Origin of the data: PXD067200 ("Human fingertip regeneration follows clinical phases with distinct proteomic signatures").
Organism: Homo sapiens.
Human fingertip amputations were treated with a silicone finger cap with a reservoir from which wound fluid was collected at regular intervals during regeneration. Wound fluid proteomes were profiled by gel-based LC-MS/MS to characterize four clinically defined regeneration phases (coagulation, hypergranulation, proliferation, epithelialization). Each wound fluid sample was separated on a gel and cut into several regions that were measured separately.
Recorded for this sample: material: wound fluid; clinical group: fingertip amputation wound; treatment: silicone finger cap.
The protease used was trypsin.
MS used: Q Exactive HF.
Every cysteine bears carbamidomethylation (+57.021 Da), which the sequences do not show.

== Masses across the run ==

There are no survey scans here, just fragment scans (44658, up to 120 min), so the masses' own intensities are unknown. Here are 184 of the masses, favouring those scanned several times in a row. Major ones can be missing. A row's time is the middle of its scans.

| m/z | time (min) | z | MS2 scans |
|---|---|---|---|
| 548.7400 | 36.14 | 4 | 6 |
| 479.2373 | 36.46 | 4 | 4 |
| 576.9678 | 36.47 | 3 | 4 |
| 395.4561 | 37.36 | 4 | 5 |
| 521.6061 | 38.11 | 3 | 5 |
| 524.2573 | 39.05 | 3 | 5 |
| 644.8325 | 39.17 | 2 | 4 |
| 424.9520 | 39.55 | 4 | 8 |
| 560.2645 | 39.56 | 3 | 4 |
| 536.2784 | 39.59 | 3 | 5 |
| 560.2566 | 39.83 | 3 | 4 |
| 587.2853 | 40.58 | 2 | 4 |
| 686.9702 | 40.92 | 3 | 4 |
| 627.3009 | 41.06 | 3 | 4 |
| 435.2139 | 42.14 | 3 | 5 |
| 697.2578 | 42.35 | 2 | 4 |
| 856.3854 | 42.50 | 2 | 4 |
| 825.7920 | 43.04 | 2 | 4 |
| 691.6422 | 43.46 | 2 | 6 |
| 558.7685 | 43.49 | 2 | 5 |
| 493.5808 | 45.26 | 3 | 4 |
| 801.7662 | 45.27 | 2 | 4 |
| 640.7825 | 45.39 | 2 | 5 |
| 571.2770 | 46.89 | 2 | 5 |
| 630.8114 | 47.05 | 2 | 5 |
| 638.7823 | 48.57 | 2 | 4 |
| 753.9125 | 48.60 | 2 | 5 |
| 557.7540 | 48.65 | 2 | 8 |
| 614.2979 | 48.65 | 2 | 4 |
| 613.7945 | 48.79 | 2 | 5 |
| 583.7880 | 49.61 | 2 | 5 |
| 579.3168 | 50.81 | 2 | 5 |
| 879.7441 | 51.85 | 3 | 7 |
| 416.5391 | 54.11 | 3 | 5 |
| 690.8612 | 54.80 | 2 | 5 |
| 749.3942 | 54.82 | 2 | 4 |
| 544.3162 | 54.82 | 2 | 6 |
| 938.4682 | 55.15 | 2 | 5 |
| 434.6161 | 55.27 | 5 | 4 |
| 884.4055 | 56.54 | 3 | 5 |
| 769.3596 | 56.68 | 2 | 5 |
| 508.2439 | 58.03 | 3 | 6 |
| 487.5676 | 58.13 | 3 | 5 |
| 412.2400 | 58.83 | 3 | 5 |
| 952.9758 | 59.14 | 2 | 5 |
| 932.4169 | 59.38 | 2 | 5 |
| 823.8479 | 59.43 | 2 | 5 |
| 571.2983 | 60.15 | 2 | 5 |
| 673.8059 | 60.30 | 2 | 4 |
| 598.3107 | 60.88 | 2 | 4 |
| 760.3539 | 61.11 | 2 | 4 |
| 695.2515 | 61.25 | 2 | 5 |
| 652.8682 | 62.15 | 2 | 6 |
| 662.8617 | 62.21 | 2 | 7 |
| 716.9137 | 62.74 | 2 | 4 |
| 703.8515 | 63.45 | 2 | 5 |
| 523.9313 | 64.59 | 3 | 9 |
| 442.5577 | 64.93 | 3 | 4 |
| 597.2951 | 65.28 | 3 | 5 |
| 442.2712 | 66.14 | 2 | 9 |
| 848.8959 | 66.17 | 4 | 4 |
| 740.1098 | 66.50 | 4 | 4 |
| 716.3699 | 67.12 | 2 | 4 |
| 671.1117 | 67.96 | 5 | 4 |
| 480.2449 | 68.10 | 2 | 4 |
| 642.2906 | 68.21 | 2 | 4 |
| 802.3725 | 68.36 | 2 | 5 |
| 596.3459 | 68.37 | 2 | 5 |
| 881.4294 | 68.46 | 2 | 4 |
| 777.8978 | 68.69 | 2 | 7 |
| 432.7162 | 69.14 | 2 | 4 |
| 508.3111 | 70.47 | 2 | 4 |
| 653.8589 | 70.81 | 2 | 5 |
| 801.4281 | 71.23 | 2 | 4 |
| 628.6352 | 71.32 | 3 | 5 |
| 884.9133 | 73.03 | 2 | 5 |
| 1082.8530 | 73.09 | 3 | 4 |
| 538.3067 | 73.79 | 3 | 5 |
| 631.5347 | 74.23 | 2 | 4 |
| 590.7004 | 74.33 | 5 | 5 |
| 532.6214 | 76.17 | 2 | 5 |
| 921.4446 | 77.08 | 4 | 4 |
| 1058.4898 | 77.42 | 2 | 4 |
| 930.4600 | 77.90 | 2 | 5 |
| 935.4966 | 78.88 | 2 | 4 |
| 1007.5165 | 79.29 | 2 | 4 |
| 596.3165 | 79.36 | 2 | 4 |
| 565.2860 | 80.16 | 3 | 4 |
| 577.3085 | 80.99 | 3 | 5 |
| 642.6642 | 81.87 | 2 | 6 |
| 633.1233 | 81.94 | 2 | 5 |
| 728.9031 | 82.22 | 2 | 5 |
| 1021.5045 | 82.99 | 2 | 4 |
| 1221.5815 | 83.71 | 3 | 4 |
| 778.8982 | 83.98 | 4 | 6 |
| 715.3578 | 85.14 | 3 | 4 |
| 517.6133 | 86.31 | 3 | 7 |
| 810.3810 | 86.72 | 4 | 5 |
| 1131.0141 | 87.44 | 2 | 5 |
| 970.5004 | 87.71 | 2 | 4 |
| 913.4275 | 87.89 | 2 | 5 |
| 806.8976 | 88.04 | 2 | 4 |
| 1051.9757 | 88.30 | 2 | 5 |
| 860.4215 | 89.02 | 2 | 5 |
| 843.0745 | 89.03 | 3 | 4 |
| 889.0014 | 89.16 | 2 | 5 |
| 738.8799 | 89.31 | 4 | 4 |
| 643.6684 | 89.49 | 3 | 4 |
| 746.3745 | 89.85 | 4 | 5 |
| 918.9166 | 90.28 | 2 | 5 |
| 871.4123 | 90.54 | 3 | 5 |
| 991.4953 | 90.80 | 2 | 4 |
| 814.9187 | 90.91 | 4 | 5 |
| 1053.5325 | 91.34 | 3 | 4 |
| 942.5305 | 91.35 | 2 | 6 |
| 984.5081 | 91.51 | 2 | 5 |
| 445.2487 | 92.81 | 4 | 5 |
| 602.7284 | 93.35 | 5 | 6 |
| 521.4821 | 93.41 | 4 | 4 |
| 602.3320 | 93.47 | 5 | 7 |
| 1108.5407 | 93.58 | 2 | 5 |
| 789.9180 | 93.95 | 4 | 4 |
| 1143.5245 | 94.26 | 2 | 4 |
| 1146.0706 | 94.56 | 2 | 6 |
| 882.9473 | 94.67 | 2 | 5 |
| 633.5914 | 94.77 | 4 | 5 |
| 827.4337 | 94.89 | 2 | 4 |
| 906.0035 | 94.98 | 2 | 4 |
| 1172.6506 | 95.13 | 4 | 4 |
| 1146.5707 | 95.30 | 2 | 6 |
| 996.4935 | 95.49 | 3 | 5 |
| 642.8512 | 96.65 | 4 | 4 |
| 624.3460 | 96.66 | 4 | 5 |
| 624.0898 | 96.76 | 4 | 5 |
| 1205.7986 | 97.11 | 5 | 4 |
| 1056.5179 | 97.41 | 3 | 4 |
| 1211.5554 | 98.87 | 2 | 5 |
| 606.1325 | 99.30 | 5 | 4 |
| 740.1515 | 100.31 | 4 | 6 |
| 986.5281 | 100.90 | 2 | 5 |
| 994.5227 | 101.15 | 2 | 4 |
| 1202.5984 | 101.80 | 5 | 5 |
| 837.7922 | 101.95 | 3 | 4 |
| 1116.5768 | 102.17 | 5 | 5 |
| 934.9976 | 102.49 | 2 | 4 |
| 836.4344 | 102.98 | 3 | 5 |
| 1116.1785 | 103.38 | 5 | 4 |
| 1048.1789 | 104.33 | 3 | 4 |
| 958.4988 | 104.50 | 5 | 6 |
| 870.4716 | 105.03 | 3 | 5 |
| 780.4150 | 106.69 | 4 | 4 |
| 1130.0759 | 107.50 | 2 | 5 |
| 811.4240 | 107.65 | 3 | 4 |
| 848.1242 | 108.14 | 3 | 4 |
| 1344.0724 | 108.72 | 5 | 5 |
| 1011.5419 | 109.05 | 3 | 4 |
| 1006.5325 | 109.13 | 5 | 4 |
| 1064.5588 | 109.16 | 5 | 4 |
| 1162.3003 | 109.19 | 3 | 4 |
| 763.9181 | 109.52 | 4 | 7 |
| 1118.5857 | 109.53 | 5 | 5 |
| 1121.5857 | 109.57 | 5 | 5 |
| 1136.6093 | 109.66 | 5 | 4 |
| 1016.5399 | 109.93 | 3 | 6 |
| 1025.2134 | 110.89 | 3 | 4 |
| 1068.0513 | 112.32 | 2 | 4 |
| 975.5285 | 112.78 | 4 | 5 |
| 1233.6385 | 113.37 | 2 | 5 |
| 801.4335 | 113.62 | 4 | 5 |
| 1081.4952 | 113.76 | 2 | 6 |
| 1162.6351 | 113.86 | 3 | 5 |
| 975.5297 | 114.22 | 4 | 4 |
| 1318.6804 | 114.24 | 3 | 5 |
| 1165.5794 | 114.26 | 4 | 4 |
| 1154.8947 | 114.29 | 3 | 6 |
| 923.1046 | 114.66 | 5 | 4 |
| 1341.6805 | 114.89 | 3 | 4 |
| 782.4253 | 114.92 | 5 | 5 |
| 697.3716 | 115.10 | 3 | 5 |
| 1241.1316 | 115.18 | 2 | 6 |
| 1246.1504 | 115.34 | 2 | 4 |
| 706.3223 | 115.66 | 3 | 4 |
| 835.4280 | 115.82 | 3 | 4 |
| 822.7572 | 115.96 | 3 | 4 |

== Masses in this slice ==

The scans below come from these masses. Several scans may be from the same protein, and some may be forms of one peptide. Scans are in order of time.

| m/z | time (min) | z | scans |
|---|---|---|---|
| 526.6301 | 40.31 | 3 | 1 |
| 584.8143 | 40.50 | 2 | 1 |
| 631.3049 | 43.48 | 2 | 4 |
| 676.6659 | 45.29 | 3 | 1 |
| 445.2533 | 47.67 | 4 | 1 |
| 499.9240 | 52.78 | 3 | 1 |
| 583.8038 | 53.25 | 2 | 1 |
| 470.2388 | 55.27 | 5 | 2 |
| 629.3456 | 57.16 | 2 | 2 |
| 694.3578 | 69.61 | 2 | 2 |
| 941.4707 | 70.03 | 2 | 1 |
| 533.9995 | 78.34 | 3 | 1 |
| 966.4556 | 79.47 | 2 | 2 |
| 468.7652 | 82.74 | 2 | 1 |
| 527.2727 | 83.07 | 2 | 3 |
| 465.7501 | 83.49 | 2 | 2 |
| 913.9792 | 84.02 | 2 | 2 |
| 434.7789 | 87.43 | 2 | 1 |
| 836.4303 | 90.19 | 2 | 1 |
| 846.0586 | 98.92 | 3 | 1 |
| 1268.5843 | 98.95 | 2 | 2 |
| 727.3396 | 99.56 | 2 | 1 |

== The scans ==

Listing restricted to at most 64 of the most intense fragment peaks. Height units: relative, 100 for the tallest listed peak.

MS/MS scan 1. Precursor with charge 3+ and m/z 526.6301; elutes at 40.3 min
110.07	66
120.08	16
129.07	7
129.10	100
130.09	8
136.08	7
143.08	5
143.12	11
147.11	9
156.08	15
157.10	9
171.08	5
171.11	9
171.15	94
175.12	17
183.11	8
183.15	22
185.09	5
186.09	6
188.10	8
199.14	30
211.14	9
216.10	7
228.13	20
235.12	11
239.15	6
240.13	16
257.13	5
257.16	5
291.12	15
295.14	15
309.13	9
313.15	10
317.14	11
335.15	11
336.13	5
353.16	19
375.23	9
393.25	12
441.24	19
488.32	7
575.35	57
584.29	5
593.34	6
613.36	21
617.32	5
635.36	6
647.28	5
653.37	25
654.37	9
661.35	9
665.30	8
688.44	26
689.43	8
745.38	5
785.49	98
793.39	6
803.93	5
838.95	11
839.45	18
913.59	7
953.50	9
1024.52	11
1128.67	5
Labelled peaks: 175.12 = y(1) +R, 375.23 = y(3) +TV, 488.32 = y(4) +I, 575.35 = y(5) +S, 688.44 = y(6) +L, 785.49 = y(7) +P, 393.25 = y(7)^2+, 913.59 = y(8) +K, 1128.67 = y(10) +SQ, 613.36 = y(11)^2+ +P, 216.10 = b(2) +NT, 353.16 = b(3) +H, 665.30 = b(6) +PSQ, 793.39 = b(7) +K, 257.16 = y(2)-NH3, 335.15 = b(3)-H2O, 336.13 = b(3)-NH3, 647.28 = b(6)-H2O, 188.10 = a(2), 295.14 = internal PSQ-H2O, 313.15 = internal PSQ, 441.24 = internal PSQK, 110.07 = imm H
Peptide call: NTHPSQKPLSITVR, probability 0.99

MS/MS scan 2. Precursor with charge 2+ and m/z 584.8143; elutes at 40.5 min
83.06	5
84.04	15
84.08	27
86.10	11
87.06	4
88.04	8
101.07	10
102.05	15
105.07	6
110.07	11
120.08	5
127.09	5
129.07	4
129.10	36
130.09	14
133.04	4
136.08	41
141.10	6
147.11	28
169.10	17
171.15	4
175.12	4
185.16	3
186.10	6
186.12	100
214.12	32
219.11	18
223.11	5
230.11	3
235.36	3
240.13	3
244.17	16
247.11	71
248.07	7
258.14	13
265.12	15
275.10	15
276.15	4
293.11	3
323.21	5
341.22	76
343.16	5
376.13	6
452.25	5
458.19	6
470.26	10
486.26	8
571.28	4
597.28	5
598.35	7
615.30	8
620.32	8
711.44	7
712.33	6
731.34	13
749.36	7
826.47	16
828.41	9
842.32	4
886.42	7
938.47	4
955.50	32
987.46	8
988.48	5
Labelled peaks: 147.11 = y(1) +K, 244.17 = y(2) +P, 341.22 = y(3) +P, 470.26 = y(4) +E, 598.35 = y(5) +K, 711.44 = y(6) +L, 826.47 = y(7) +D, 955.50 = y(8) +E, 214.12 = b(2) +NV, 343.16 = b(3) +E, 458.19 = b(4) +D, 571.28 = b(5) +L, 828.41 = b(7) +KE, 129.10 = y(1)-H2O, 130.09 = y(1)-NH3, 323.21 = y(3)-H2O, 452.25 = y(4)-H2O, 938.47 = y(8)-NH3, 87.06 = a(1), 186.12 = a(2), 240.13 = internal KE-H2O, 258.14 = internal KE, 486.26 = internal EDLK, 84.04 = imm E-H2O, 84.08 = imm K-NH3, 86.10 = imm L/I, 88.04 = imm D, 102.05 = imm E
Peptide call: NVEDLKEPPK, probability 0.99

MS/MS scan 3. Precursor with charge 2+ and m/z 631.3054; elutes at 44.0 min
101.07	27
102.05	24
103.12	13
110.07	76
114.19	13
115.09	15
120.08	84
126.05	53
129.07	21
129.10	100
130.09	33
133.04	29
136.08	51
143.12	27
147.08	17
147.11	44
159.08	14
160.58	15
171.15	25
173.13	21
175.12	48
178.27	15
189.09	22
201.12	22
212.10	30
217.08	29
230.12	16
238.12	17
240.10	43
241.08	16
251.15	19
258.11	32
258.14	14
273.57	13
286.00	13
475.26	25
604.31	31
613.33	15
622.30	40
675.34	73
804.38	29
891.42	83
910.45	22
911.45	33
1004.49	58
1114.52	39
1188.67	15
Labelled peaks: 175.12 = y(1) +R, 475.26 = y(4) +QAT, 604.31 = y(5) +E, 675.34 = y(6) +A, 804.38 = y(7) +E, 891.42 = y(8) +S, 1004.49 = y(9) +L, 258.11 = b(2) +QE, 240.10 = b(2)-H2O, 241.08 = b(2)-NH3, 101.07 = a(1), 230.12 = a(2), 622.30 = prec-H2O^2+, 102.05 = imm E
Peptide call: QELSEAEQATR, probability 0.99

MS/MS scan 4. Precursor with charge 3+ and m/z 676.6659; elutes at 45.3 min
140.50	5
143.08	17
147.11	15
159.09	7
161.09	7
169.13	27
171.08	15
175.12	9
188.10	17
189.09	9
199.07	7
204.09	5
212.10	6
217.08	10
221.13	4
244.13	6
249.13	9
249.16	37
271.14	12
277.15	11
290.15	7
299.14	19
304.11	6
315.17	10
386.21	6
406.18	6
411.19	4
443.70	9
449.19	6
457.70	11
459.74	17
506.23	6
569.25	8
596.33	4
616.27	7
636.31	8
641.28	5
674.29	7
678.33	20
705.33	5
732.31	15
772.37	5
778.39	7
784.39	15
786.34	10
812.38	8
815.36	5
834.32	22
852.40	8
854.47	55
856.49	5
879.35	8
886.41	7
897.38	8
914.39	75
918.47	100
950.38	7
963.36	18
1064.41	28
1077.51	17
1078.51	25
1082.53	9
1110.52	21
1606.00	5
Labelled peaks: 147.11 = y(1) +K, 918.47 = y(8), 459.74 = y(8)^2+, 171.08 = b(2) +(+26)-SG, 299.14 = b(3) +Q, 786.34 = b(7), 914.39 = b(8) +Q, 457.70 = b(8)^2+, 506.23 = b(9)^2+ +P, 1110.52 = b(10) +V, 854.47 = y(8)-CH4SO, 897.38 = b(8)-NH3, 449.19 = b(8)-NH3^2+, 143.08 = a(2), 271.14 = a(3), 886.41 = a(8), 1082.53 = a(10)
Peptide call: (+26)-SGQSEDRQPVPGQQM(ox)TLK, probability 0.25; (+26)-SGQSEDRQPVP(ox)GQQMTLK, probability 0.10

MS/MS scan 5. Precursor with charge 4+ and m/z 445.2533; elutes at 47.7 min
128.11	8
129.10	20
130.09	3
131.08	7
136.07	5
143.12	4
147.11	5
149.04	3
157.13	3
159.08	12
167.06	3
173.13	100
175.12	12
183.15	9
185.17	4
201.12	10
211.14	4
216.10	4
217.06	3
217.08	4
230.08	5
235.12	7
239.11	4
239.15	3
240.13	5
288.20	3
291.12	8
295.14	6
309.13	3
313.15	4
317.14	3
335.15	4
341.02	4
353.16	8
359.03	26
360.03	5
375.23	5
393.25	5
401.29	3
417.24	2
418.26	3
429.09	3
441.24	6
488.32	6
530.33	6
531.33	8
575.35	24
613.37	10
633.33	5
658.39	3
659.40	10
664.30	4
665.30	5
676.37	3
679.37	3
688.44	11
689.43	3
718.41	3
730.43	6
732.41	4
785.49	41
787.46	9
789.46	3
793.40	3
Relative to scan 1, this peptide measures about 200.12 Da heavier. Shared peaks include scan 1's y(1), y(3), y(4), y(5), y(6), y(7), y(7)^2+ and y(11)^2+.
Labelled peaks: 175.12 = y(1) +R, 375.23 = y(3) +TV, 488.32 = y(4) +I, 575.35 = y(5) +S, 688.44 = y(6) +L, 785.49 = y(7) +P, 393.25 = y(7)^2+, 613.37 = y(11)^2+, 732.41 = y(13)^2+ +TH, 201.12 = b(2) +SI, 173.13 = a(2), 183.15 = internal PL-CO, 211.14 = internal PL, 216.10 = internal NT, 235.12 = internal HP, 239.11 = internal TH, 295.14 = internal PSQ-H2O, 313.15 = internal PSQ, 335.15 = internal NTH-H2O, 353.16 = internal NTH, 441.24 = internal PSQK
Peptide call: SINTHPSQKPLSITVR, probability 0.99

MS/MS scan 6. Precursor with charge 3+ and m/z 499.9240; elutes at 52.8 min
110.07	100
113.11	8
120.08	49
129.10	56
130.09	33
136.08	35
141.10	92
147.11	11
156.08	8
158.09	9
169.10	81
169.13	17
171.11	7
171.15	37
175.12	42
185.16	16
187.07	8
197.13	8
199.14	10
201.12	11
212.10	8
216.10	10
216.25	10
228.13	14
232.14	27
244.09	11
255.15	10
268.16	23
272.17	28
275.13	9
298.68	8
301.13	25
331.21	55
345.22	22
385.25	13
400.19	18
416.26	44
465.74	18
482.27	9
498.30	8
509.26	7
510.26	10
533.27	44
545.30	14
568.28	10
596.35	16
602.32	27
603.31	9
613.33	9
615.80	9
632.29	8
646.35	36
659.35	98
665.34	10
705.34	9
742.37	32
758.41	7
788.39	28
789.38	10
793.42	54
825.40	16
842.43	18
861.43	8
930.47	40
Labelled peaks: 175.12 = y(1) +R, 331.21 = y(3) +GV, 533.27 = y(5) +SD, 646.35 = y(6) +I, 793.42 = y(7) +F, 930.47 = y(8) +H, 465.74 = y(8)^2+, 615.80 = y(10)^2+ +YH, 665.34 = y(11)^2+ +V, 169.10 = b(2) +(+26)-AA, 268.16 = b(3) +V, 568.28 = b(5) +YH, 705.34 = b(6) +H, 158.09 = y(1)-NH3, 141.10 = a(2), 171.11 = internal AV, 201.12 = internal IS, 275.13 = internal HH, 301.13 = internal YH, 400.19 = internal VYH, 110.07 = imm H, 120.08 = imm F, 136.08 = imm Y
Peptide call: (+26)-AAVYHHFISDGVR, probability 0.85

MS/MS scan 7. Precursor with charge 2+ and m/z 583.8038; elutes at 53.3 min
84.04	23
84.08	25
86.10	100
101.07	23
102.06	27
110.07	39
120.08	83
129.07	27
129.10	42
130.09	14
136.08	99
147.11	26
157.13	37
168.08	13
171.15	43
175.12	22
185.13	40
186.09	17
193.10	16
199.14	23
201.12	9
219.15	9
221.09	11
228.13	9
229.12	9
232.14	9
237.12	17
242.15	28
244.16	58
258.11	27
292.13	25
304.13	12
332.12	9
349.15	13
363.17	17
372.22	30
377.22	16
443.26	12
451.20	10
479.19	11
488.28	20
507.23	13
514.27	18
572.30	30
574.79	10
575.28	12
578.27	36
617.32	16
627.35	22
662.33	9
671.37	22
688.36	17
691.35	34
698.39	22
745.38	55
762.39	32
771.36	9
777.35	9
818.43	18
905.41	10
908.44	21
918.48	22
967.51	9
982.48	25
Labelled peaks: 175.12 = y(1) +R, 232.14 = y(2) +G, 507.23 = y(4) +QM(ox), 578.27 = y(5) +A, 691.35 = y(6) +L, 762.39 = y(7) +A, 982.48 = y(9) +GY, 185.13 = b(2) +IA, 242.15 = b(3) +G, 514.27 = y(5)-CH4SO, 627.35 = y(6)-CH4SO, 698.39 = y(7)-CH4SO, 918.48 = y(9)-CH4SO, 157.13 = a(2), 575.28 = prec-NH3^2+, 292.13 = internal AGY, 363.17 = internal AGYA, 84.04 = imm Q-NH3, 86.10 = imm L/I, 101.07 = imm Q, 136.08 = imm Y
Peptide call: IAGYALAQM(ox)GR, probability 0.99

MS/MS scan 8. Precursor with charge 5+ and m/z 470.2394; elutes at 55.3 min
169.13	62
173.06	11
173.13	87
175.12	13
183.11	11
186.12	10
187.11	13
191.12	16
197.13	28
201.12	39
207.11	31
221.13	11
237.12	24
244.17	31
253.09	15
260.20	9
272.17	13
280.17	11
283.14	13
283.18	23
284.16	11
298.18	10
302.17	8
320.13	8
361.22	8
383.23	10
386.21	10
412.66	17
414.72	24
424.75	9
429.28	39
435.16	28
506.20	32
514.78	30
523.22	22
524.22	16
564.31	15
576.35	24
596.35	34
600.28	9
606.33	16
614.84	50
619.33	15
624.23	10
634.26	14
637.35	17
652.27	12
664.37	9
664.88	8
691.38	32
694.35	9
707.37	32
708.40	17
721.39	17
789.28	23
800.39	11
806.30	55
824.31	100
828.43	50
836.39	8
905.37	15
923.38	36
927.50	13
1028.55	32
Labelled peaks: 429.28 = y(4), 576.35 = y(5) +F, 691.38 = y(6) +D, 828.43 = y(7) +H, 414.72 = y(7)^2+, 927.50 = y(8) +V, 1028.55 = y(9) +T, 514.78 = y(9)^2+, 564.31 = y(10)^2+ +V, 614.84 = y(11)^2+ +T, 664.37 = y(12)^2+ +V, 652.27 = b(6), 824.31 = b(8) +GD, 412.66 = b(8)^2+, 923.38 = b(9) +V, 280.17 = y(5)-NH3^2+, 606.33 = y(11)-NH3^2+, 320.13 = b(3)-H2O, 435.16 = b(4)-H2O, 506.20 = b(5)-H2O, 634.26 = b(6)-H2O, 806.30 = b(8)-H2O, 905.37 = b(9)-H2O, 169.13 = internal VP-CO, 173.06 = internal GD, 173.13 = internal VT-CO, 183.11 = internal VT-H2O, 186.12 = internal GK, 197.13 = internal VP, 201.12 = internal VT, 253.09 = internal HD, 283.18 = internal PGK, 284.16 = internal TVT-H2O, 298.18 = internal PVT, 302.17 = internal TVT
Peptide call: EAHDAQGDVPVTVTVHDFPGKK, probability 0.99

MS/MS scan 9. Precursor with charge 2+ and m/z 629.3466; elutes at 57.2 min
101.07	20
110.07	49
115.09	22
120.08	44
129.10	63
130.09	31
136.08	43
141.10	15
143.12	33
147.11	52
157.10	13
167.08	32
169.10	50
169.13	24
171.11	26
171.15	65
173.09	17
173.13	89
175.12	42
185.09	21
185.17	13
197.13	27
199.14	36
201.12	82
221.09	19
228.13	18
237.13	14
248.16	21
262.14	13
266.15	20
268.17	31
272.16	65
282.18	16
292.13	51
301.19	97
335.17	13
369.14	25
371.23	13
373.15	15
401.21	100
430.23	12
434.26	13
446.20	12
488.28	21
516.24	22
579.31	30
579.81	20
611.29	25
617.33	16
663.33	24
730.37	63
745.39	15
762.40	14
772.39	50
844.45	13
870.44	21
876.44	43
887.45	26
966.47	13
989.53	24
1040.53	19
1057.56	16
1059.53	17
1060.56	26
Labelled peaks: 175.12 = y(1) +R, 401.21 = y(3) +PE, 516.24 = y(4) +D, 730.37 = y(6) +TL, 887.45 = y(7) +R(cit), 1057.56 = y(9) +AV, 201.12 = b(2) +TV, 272.16 = b(3) +A, 371.23 = b(4) +V, 870.44 = y(7)-NH3, 1040.53 = y(9)-NH3, 173.13 = a(2)
Peptide call: TVAVR(cit)TLDPER, probability 0.90

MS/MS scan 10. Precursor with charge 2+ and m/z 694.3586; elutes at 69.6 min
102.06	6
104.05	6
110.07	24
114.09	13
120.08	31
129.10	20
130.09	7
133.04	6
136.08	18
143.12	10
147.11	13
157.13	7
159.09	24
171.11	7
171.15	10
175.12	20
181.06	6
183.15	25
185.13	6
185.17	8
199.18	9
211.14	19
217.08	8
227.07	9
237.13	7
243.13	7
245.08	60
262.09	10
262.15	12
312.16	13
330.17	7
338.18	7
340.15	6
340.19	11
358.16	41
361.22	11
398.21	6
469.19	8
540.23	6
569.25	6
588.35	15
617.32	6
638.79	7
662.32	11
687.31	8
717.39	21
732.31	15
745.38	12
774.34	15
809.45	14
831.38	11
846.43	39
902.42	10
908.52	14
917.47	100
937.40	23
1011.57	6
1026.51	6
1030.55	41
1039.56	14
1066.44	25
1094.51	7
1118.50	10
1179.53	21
Labelled peaks: 175.12 = y(1) +R, 262.15 = y(2) +S, 361.22 = y(3) +V, 588.35 = y(5) +NI, 717.39 = y(6) +E, 846.43 = y(7) +E, 917.47 = y(8) +A, 1030.55 = y(9) +I, 245.08 = b(2) +ED, 358.16 = b(3) +I, 227.07 = b(2)-H2O, 340.15 = b(3)-H2O, 102.06 = a(1), 217.08 = a(2), 330.17 = a(3), 157.13 = internal IA-CO, 185.13 = internal IA
Peptide call: EDIIAEENIVSR, probability 0.99

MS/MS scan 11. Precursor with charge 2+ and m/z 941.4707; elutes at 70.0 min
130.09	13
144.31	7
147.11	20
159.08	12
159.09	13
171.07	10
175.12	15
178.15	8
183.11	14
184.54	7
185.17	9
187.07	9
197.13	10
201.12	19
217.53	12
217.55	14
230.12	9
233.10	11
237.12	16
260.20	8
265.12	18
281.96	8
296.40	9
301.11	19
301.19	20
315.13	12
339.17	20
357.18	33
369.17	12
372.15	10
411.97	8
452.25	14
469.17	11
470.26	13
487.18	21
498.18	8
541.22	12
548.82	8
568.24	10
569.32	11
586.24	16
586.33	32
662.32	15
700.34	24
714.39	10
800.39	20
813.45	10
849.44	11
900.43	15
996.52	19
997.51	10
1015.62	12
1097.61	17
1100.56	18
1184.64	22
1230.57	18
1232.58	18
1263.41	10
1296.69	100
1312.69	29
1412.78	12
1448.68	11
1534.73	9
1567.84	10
Labelled peaks: 147.11 = y(1) +K, 301.19 = y(3) +PG, 700.34 = y(6) +HDF, 1100.56 = y(10), 1296.69 = y(12) +PV, 1567.84 = y(15) +GDV, 187.07 = b(2) +DA, 315.13 = b(3) +Q, 372.15 = b(4) +G, 487.18 = b(5) +D, 586.24 = b(6) +V, 130.09 = y(1)-NH3, 469.17 = b(5)-H2O, 568.24 = b(6)-H2O, 159.08 = a(2), 301.11 = internal QGD, 369.17 = internal GDVP
Peptide call: DAQGDVPVTVTVHDFPGK, probability 0.99

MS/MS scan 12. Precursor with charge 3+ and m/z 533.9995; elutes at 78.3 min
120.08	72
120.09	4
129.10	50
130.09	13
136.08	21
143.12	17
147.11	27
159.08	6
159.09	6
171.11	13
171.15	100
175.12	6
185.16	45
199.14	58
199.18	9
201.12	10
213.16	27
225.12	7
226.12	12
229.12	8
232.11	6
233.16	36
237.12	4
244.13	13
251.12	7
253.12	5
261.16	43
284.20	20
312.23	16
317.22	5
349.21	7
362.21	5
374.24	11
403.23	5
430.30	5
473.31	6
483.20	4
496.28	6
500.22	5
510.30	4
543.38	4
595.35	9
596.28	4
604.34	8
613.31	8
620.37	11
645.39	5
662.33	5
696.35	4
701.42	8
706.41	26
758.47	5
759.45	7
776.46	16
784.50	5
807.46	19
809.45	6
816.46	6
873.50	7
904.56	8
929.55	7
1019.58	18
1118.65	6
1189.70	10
Labelled peaks: 147.11 = y(1) +K, 261.16 = y(2) +N, 374.24 = y(3) +L, 473.31 = y(4) +V, 620.37 = y(5) +F, 776.46 = y(7) +GV, 904.56 = y(8) +K, 1019.58 = y(9) +D, 510.30 = y(9)^2+, 1118.65 = y(10) +V, 1189.70 = y(11) +A, 595.35 = y(11)^2+, 701.42 = y(13)^2+ +LV, 199.14 = b(2) +VV, 312.23 = b(3) +L, 129.10 = y(1)-H2O, 130.09 = y(1)-NH3, 244.13 = y(2)-NH3, 171.15 = a(2), 143.12 = internal VA-CO, 171.11 = internal VA, 185.16 = internal VL-CO, 213.16 = internal VL, 284.20 = internal LVA, 403.23 = internal GVFV, 120.08 = imm F
Peptide call: VVLVAVDKGVFVLNK, probability 0.99

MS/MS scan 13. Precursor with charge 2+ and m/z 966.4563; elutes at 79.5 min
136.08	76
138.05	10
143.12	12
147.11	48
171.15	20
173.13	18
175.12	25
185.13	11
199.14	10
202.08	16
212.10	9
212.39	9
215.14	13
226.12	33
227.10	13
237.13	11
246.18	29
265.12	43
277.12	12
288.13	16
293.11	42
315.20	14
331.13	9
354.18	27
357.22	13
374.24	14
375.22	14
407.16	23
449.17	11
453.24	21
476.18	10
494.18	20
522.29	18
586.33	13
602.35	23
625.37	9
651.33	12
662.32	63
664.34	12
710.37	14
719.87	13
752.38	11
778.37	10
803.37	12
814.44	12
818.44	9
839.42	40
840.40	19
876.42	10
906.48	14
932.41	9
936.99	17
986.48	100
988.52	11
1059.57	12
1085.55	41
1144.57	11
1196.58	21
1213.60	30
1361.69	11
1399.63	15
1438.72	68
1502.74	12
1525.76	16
Labelled peaks: 147.11 = y(1) +K, 246.18 = y(2) +V, 375.22 = y(3) +E, 522.29 = y(4) +F, 651.33 = y(5) +E, 752.38 = y(6) +T, 839.42 = y(7) +S, 986.48 = y(8) +F, 1085.55 = y(9) +V, 1213.60 = y(10) +Q, 1438.72 = y(12) +PQ, 719.87 = y(12)^2+, 1525.76 = y(13) +S, 293.11 = b(2) +YE, 407.16 = b(3) +N, 494.18 = b(4) +S, 357.22 = y(3)-H2O, 1196.58 = y(10)-NH3, 662.32 = y(11)-H2O^2+, 876.42 = y(15)-NH3^2+, 476.18 = b(4)-H2O, 265.12 = a(2), 202.08 = internal NS, 226.12 = internal PQ, 277.12 = internal EF, 354.18 = internal PQQ, 453.24 = internal PQQV, 136.08 = imm Y
Peptide call: YENSPQQVFSTEFEVK, probability 0.99

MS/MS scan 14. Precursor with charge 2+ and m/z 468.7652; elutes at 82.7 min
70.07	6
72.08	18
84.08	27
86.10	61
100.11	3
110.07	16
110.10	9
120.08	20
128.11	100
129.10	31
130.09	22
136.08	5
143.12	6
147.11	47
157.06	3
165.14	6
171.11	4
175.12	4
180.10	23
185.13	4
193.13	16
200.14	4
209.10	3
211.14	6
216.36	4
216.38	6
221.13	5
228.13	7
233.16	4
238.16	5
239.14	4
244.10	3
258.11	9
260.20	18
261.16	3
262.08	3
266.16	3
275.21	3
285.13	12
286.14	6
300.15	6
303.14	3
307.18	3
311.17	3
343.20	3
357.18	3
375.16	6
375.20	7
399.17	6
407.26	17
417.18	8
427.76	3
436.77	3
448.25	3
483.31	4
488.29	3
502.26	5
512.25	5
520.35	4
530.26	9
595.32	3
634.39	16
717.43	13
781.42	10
Labelled peaks: 147.11 = y(1) +K, 260.20 = y(2) +L, 407.26 = y(3) +F, 520.35 = y(4) +I, 634.39 = y(5) +N, 781.42 = y(6) +M(ox), 303.14 = b(2) +(ac)-LM(ox), 417.18 = b(3) +N, 530.26 = b(4) +I, 129.10 = y(1)-H2O, 130.09 = y(1)-NH3, 717.43 = y(6)-CH4SO, 239.14 = b(2)-CH4SO, 285.13 = b(2)-H2O, 399.17 = b(3)-H2O, 512.25 = b(4)-H2O, 128.11 = a(1), 502.26 = a(4), 436.77 = prec-CH4SO^2+, 200.14 = internal NI-CO, 228.13 = internal NI, 233.16 = internal IF-CO, 261.16 = internal IF, 262.08 = internal M(ox)N, 375.20 = internal NIF, 84.08 = imm K-NH3, 86.10 = imm L/I, 120.08 = imm F
Peptide call: (ac)-LM(ox)NIFLK, probability 0.90

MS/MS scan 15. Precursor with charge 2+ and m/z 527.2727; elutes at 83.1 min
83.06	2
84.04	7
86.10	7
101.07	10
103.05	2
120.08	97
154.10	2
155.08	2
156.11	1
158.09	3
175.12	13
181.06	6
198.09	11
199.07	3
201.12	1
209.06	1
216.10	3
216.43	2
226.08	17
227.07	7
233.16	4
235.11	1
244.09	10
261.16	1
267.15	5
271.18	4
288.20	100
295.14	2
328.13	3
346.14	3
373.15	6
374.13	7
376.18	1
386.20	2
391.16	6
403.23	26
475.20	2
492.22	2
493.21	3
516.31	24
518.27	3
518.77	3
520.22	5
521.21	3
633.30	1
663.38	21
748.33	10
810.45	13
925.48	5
Labelled peaks: 175.12 = y(1) +R, 288.20 = y(2) +L, 403.23 = y(3) +D, 516.31 = y(4) +I, 663.38 = y(5) +F, 810.45 = y(6) +F, 925.48 = y(7) +D, 244.09 = b(2) +QD, 391.16 = b(3) +F, 158.09 = y(1)-NH3, 271.18 = y(2)-NH3, 386.20 = y(3)-NH3, 226.08 = b(2)-H2O, 227.07 = b(2)-NH3, 373.15 = b(3)-H2O, 374.13 = b(3)-NH3, 520.22 = b(4)-H2O, 633.30 = b(5)-H2O, 748.33 = b(6)-H2O, 101.07 = a(1), 216.10 = a(2), 518.27 = prec-H2O^2+, 233.16 = internal FI-CO, 261.16 = internal FI, 267.15 = internal FF-CO, 295.14 = internal FF, 376.18 = internal FID, 84.04 = imm Q-NH3, 86.10 = imm L/I, 120.08 = imm F, 518.77 = prec-H2O^2+ 13C
Peptide call: QDFFIDLR, probability 0.99

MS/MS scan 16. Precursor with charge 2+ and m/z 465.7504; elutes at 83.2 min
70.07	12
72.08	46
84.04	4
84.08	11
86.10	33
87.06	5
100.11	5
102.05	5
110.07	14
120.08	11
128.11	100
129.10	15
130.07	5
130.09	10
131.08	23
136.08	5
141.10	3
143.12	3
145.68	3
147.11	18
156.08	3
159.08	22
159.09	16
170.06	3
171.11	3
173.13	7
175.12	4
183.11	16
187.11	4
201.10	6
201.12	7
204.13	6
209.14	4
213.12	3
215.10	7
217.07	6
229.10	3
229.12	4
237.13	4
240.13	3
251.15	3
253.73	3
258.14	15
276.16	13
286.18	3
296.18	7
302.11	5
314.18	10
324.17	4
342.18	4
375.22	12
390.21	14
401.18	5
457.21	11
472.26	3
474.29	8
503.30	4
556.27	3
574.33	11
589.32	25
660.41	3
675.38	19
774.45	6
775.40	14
Labelled peaks: 147.11 = y(1) +K, 276.16 = y(2) +E, 375.22 = y(3) +V, 474.29 = y(4) +V, 589.32 = y(5) +D, 775.40 = y(6) +W, 342.18 = b(2) +(ac)-IW, 457.21 = b(3) +D, 556.27 = b(4) +V, 129.10 = y(1)-H2O, 130.09 = y(1)-NH3, 258.14 = y(2)-H2O, 324.17 = b(2)-H2O, 128.11 = a(1), 314.18 = a(2), 187.11 = internal DV-CO, 201.12 = internal VE-CO, 215.10 = internal DV, 229.12 = internal VE, 302.11 = internal WD, 401.18 = internal WDV, 72.08 = imm V, 84.04 = imm E-H2O, 84.08 = imm K-NH3, 86.10 = imm L/I, 102.05 = imm E, 159.09 = imm W
Peptide call: (ac)-IWDVVEK, probability 0.90

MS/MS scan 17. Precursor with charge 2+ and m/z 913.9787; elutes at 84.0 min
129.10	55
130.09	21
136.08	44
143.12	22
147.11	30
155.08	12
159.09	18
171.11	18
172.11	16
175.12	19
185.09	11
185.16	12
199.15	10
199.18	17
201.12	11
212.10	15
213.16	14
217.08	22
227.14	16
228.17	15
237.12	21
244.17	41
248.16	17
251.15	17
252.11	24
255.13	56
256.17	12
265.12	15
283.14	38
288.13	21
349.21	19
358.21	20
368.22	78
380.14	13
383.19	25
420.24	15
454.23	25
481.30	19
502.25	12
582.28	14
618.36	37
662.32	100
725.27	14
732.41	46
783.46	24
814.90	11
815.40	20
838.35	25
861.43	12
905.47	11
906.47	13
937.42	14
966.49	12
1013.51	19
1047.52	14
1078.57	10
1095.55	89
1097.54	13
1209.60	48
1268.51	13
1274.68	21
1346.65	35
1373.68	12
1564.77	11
Labelled peaks: 147.11 = y(1) +K, 248.16 = y(2) +T, 349.21 = y(3) +T, 420.24 = y(4) +A, 1095.55 = y(10), 1209.60 = y(11) +N, 1346.65 = y(12) +H, 255.13 = b(2) +(+26)-VE, 368.22 = b(3) +L, 481.30 = b(4) +L, 618.36 = b(5) +H, 732.41 = b(6) +N, 129.10 = y(1)-H2O, 130.09 = y(1)-NH3, 237.12 = b(2)-H2O, 227.14 = a(2), 905.47 = prec-NH3^2+, 283.14 = internal NPA
Peptide call: (+26)-VELLHNPAFCSLATTK, probability 0.90

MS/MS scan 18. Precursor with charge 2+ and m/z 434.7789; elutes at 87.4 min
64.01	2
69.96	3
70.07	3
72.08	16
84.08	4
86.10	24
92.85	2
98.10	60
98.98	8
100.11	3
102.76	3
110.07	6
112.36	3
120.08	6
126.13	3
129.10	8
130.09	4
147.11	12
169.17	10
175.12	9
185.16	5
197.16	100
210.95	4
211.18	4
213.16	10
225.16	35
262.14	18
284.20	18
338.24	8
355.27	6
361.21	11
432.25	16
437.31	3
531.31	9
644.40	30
Labelled peaks: 147.11 = y(1) +K, 262.14 = y(2) +D, 361.21 = y(3) +V, 432.25 = y(4) +A, 531.31 = y(5) +V, 644.40 = y(6) +L, 225.16 = b(2) +(+26)-VV, 338.24 = b(3) +L, 437.31 = b(4) +V, 129.10 = y(1)-H2O, 130.09 = y(1)-NH3, 98.10 = a(1), 197.16 = a(2), 185.16 = internal VL-CO, 213.16 = internal VL, 284.20 = internal LVA, 72.08 = imm V, 84.08 = imm K-NH3, 86.10 = imm L/I
Peptide call: (+26)-VVLVAVDK, probability 0.85

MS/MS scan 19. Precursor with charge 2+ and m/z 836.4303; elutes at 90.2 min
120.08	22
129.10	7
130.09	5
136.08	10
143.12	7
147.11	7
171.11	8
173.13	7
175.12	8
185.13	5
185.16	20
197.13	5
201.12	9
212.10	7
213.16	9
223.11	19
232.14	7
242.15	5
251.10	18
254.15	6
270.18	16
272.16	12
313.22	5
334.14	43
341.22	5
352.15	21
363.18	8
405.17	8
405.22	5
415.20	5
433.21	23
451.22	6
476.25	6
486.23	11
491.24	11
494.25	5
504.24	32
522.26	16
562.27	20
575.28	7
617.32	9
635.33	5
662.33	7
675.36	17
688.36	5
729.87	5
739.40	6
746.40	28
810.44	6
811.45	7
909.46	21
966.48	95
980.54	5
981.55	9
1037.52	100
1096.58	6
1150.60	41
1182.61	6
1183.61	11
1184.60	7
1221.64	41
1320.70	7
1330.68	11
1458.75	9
Labelled peaks: 175.12 = y(1) +R, 232.14 = y(2) +G, 363.18 = y(3) +M, 491.24 = y(4) +Q, 562.27 = y(5) +A, 675.36 = y(6) +L, 746.40 = y(7) +A, 909.46 = y(8) +Y, 966.48 = y(9) +G, 1037.52 = y(10) +A, 1150.60 = y(11) +I, 1221.64 = y(12) +A, 1320.70 = y(13) +V, 251.10 = b(2) +SY, 352.15 = b(3) +T, 451.22 = b(4) +V, 522.26 = b(5) +A, 635.33 = b(6) +I, 334.14 = b(3)-H2O, 433.21 = b(4)-H2O, 504.24 = b(5)-H2O, 617.32 = b(6)-H2O, 688.36 = b(7)-H2O, 223.11 = a(2), 143.12 = internal VA-CO, 171.11 = internal VA, 173.13 = internal TV-CO, 185.13 = internal AI, 201.12 = internal TV, 242.15 = internal IAG, 254.15 = internal TVA-H2O, 272.16 = internal TVA, 136.08 = imm Y
Peptide call: SYTVAIAGYALAQMGR, probability 0.99

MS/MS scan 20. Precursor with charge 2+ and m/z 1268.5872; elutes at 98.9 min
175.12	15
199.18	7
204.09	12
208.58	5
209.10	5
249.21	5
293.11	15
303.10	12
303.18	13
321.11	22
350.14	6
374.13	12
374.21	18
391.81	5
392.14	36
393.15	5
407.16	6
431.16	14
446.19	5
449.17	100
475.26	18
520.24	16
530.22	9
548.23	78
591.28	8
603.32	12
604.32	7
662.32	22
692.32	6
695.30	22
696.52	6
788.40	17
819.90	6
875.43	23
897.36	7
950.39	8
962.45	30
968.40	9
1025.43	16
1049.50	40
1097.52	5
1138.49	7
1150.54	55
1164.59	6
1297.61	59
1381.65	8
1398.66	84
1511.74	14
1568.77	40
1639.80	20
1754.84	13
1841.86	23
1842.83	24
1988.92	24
Labelled peaks: 175.12 = y(1) +R, 303.18 = y(2) +Q, 374.21 = y(3) +A, 475.26 = y(4) +T, 603.32 = y(5) +Q, 788.40 = y(7) +GQ, 875.43 = y(8) +S, 962.45 = y(9) +S, 1049.50 = y(10) +S, 1150.54 = y(11) +T, 1297.61 = y(12) +F, 1398.66 = y(13) +T, 1511.74 = y(14) +L, 1568.77 = y(15) +G, 1639.80 = y(16) +A, 1754.84 = y(17) +D, 1841.86 = y(18) +S, 1988.92 = y(19) +F, 321.11 = b(2) +(ac)-DY, 392.14 = b(3) +A, 449.17 = b(4) +G, 548.23 = b(5) +V, 695.30 = b(6) +F, 897.36 = b(8) +SD, 968.40 = b(9) +A, 1025.43 = b(10) +G, 1381.65 = y(13)-NH3, 303.10 = b(2)-H2O, 374.13 = b(3)-H2O, 431.16 = b(4)-H2O, 530.22 = b(5)-H2O, 950.39 = b(9)-H2O, 293.11 = a(2), 520.24 = a(5)
Peptide call: (ac)-DYAGVFSDAGLTFTSSSGQQTAQR, probability 0.85

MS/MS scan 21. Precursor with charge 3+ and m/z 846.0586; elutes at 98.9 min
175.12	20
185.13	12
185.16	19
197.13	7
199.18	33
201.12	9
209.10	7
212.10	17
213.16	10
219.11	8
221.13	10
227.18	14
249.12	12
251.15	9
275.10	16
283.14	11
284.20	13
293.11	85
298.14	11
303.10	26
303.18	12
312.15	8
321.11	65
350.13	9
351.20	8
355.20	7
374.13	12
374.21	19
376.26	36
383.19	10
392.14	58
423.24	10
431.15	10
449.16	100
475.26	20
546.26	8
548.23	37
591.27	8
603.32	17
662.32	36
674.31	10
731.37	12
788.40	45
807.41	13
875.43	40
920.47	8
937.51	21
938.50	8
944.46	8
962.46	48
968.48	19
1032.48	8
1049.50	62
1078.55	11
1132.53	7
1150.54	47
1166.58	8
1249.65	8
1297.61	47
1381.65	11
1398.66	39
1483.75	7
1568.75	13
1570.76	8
Same neutral mass as scan 20, in a different charge state and at about the same time. Shared peaks include scan 20's y(7), y(8), y(9), y(10), y(11), y(12), y(13) and y(15).
Labelled peaks: 175.12 = y(1) +R, 303.18 = y(2) +Q, 374.21 = y(3) +A, 475.26 = y(4) +T, 603.32 = y(5) +Q, 731.37 = y(6) +Q, 788.40 = y(7) +G, 875.43 = y(8) +S, 962.46 = y(9) +S, 1049.50 = y(10) +S, 1150.54 = y(11) +T, 1297.61 = y(12) +F, 1398.66 = y(13) +T, 1568.75 = y(15) +GL, 321.11 = b(2) +(ac)-DY, 392.14 = b(3) +A, 449.16 = b(4) +G, 548.23 = b(5) +V, 944.46 = y(9)-H2O, 1132.53 = y(11)-H2O, 303.10 = b(2)-H2O, 374.13 = b(3)-H2O, 431.15 = b(4)-H2O, 293.11 = a(2), 221.13 = internal TF-CO, 249.12 = internal TF, 350.13 = internal FSD
Peptide call: (ac)-DYAGVFSDAGLTFTSSSGQQTAQR, probability 0.85

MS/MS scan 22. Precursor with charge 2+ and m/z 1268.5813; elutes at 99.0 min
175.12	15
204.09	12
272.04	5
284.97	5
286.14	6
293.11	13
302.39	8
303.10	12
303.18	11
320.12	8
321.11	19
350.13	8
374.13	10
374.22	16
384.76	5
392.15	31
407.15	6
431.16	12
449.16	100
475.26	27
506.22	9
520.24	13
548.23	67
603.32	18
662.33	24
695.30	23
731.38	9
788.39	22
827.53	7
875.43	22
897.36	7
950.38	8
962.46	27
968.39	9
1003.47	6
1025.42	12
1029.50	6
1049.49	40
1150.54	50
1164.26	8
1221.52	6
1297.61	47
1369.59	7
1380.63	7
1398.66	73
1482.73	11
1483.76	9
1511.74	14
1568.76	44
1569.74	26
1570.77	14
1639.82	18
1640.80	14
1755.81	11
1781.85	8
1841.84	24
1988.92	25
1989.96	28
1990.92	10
The same neutral mass as scan 21, in a different charge state and at about the same time. Shared peaks include scan 21's y(7), y(8), y(9), y(10), y(11), y(12), y(13) and y(15).
Labelled peaks: 175.12 = y(1) +R, 303.18 = y(2) +Q, 374.22 = y(3) +A, 475.26 = y(4) +T, 603.32 = y(5) +Q, 731.38 = y(6) +Q, 788.39 = y(7) +G, 875.43 = y(8) +S, 962.46 = y(9) +S, 1049.49 = y(10) +S, 1150.54 = y(11) +T, 1297.61 = y(12) +F, 1398.66 = y(13) +T, 1511.74 = y(14) +L, 1568.76 = y(15) +G, 1639.82 = y(16) +A, 1841.84 = y(18) +SD, 1988.92 = y(19) +F, 321.11 = b(2) +(ac)-DY, 392.15 = b(3) +A, 449.16 = b(4) +G, 548.23 = b(5) +V, 695.30 = b(6) +F, 897.36 = b(8) +SD, 968.39 = b(9) +A, 1025.42 = b(10) +G, 1380.63 = y(13)-H2O, 303.10 = b(2)-H2O, 374.13 = b(3)-H2O, 431.16 = b(4)-H2O, 950.38 = b(9)-H2O, 1221.52 = b(12)-H2O, 293.11 = a(2), 520.24 = a(5), 350.13 = internal FSD
Peptide call: (ac)-DYAGVFSDAGLTFTSSSGQQTAQR, probability 0.85

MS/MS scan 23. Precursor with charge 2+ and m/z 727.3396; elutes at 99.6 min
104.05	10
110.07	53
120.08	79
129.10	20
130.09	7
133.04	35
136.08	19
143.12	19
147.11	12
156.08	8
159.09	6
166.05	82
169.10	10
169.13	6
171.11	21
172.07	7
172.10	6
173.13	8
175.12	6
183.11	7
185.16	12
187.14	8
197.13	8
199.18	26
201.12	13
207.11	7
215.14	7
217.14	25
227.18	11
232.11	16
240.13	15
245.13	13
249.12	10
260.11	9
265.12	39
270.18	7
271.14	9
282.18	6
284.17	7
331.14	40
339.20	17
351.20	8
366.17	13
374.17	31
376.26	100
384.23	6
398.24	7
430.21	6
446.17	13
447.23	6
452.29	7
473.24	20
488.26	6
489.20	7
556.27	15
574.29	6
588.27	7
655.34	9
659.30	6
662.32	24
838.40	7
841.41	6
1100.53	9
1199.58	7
Labelled peaks: 166.05 = y(1) +M(ox), 265.12 = y(2) +V, 366.17 = y(3) +T, 838.40 = y(7), 171.11 = b(2) +GI, 331.14 = b(3) +C, 430.21 = b(4) +V, 201.12 = y(2)-CH4SO, 143.12 = a(2), 374.17 = internal PFE, 446.17 = internal CVAD, 473.24 = internal PFEV, 489.20 = internal DPFE, 574.29 = internal PFEVT, 104.05 = imm M, 120.08 = imm F, 133.04 = imm C(cam)
Peptide call: GICVADPFEVTVM(ox), probability 0.99

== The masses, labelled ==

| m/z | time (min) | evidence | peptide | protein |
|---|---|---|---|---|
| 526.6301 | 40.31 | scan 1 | NTHPSQKPLSITVR | C3 |
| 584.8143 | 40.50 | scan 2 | NVEDLKEPPK | C3 |
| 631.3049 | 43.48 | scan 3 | QELSEAEQATR | C3 |
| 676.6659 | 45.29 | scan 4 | (+26)-SGQSEDRQPVPGQQM(ox)TLK (only a guess) | C3, if the peptide is right |
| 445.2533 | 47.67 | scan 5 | SINTHPSQKPLSITVR | C3 |
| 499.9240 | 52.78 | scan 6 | (+26)-AAVYHHFISDGVR | C3 |
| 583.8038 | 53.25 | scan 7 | IAGYALAQM(ox)GR | C3 |
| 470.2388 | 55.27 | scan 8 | EAHDAQGDVPVTVTVHDFPGKK | C3 |
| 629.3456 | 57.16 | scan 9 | TVAVR(cit)TLDPER | C3 |
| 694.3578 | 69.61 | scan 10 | EDIIAEENIVSR | C3 |
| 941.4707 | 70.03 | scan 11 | DAQGDVPVTVTVHDFPGK | C3 |
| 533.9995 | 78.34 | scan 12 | VVLVAVDKGVFVLNK | C3 |
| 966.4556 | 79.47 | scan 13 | YENSPQQVFSTEFEVK | C3 |
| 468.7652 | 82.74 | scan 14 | (ac)-LM(ox)NIFLK | C3 |
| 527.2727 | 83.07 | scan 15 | QDFFIDLR | C3 |
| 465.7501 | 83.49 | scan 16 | (ac)-IWDVVEK | C3 |
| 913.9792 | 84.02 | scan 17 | (+26)-VELLHNPAFCSLATTK | C3 |
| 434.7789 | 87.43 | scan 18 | (+26)-VVLVAVDK | C3 |
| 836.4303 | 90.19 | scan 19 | SYTVAIAGYALAQMGR | C3 |
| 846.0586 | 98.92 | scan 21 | (ac)-DYAGVFSDAGLTFTSSSGQQTAQR | C3 |
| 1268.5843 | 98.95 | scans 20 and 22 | (ac)-DYAGVFSDAGLTFTSSSGQQTAQR | C3 |
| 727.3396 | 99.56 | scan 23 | GICVADPFEVTVM(ox) | C3 |

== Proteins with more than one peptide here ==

- Scans 1, 2, 3, 5, 6, 7, 8, 9, 10, 11, 12, 13, 14, 15, 16, 17, 18, 19, 20, 21, 22 and 23: 20 peptides of Complement C3 (C3, P01024). These scans cover residues 45-66, 210-225, 410-425, 429-439, 593-607, 616-622, 634-657, 753-764, 774-783, 790-796, 814-834, 864-879, 914-926, 941-951 and 1186-1201 of its 1663 residues. Scan 4 may belong here too.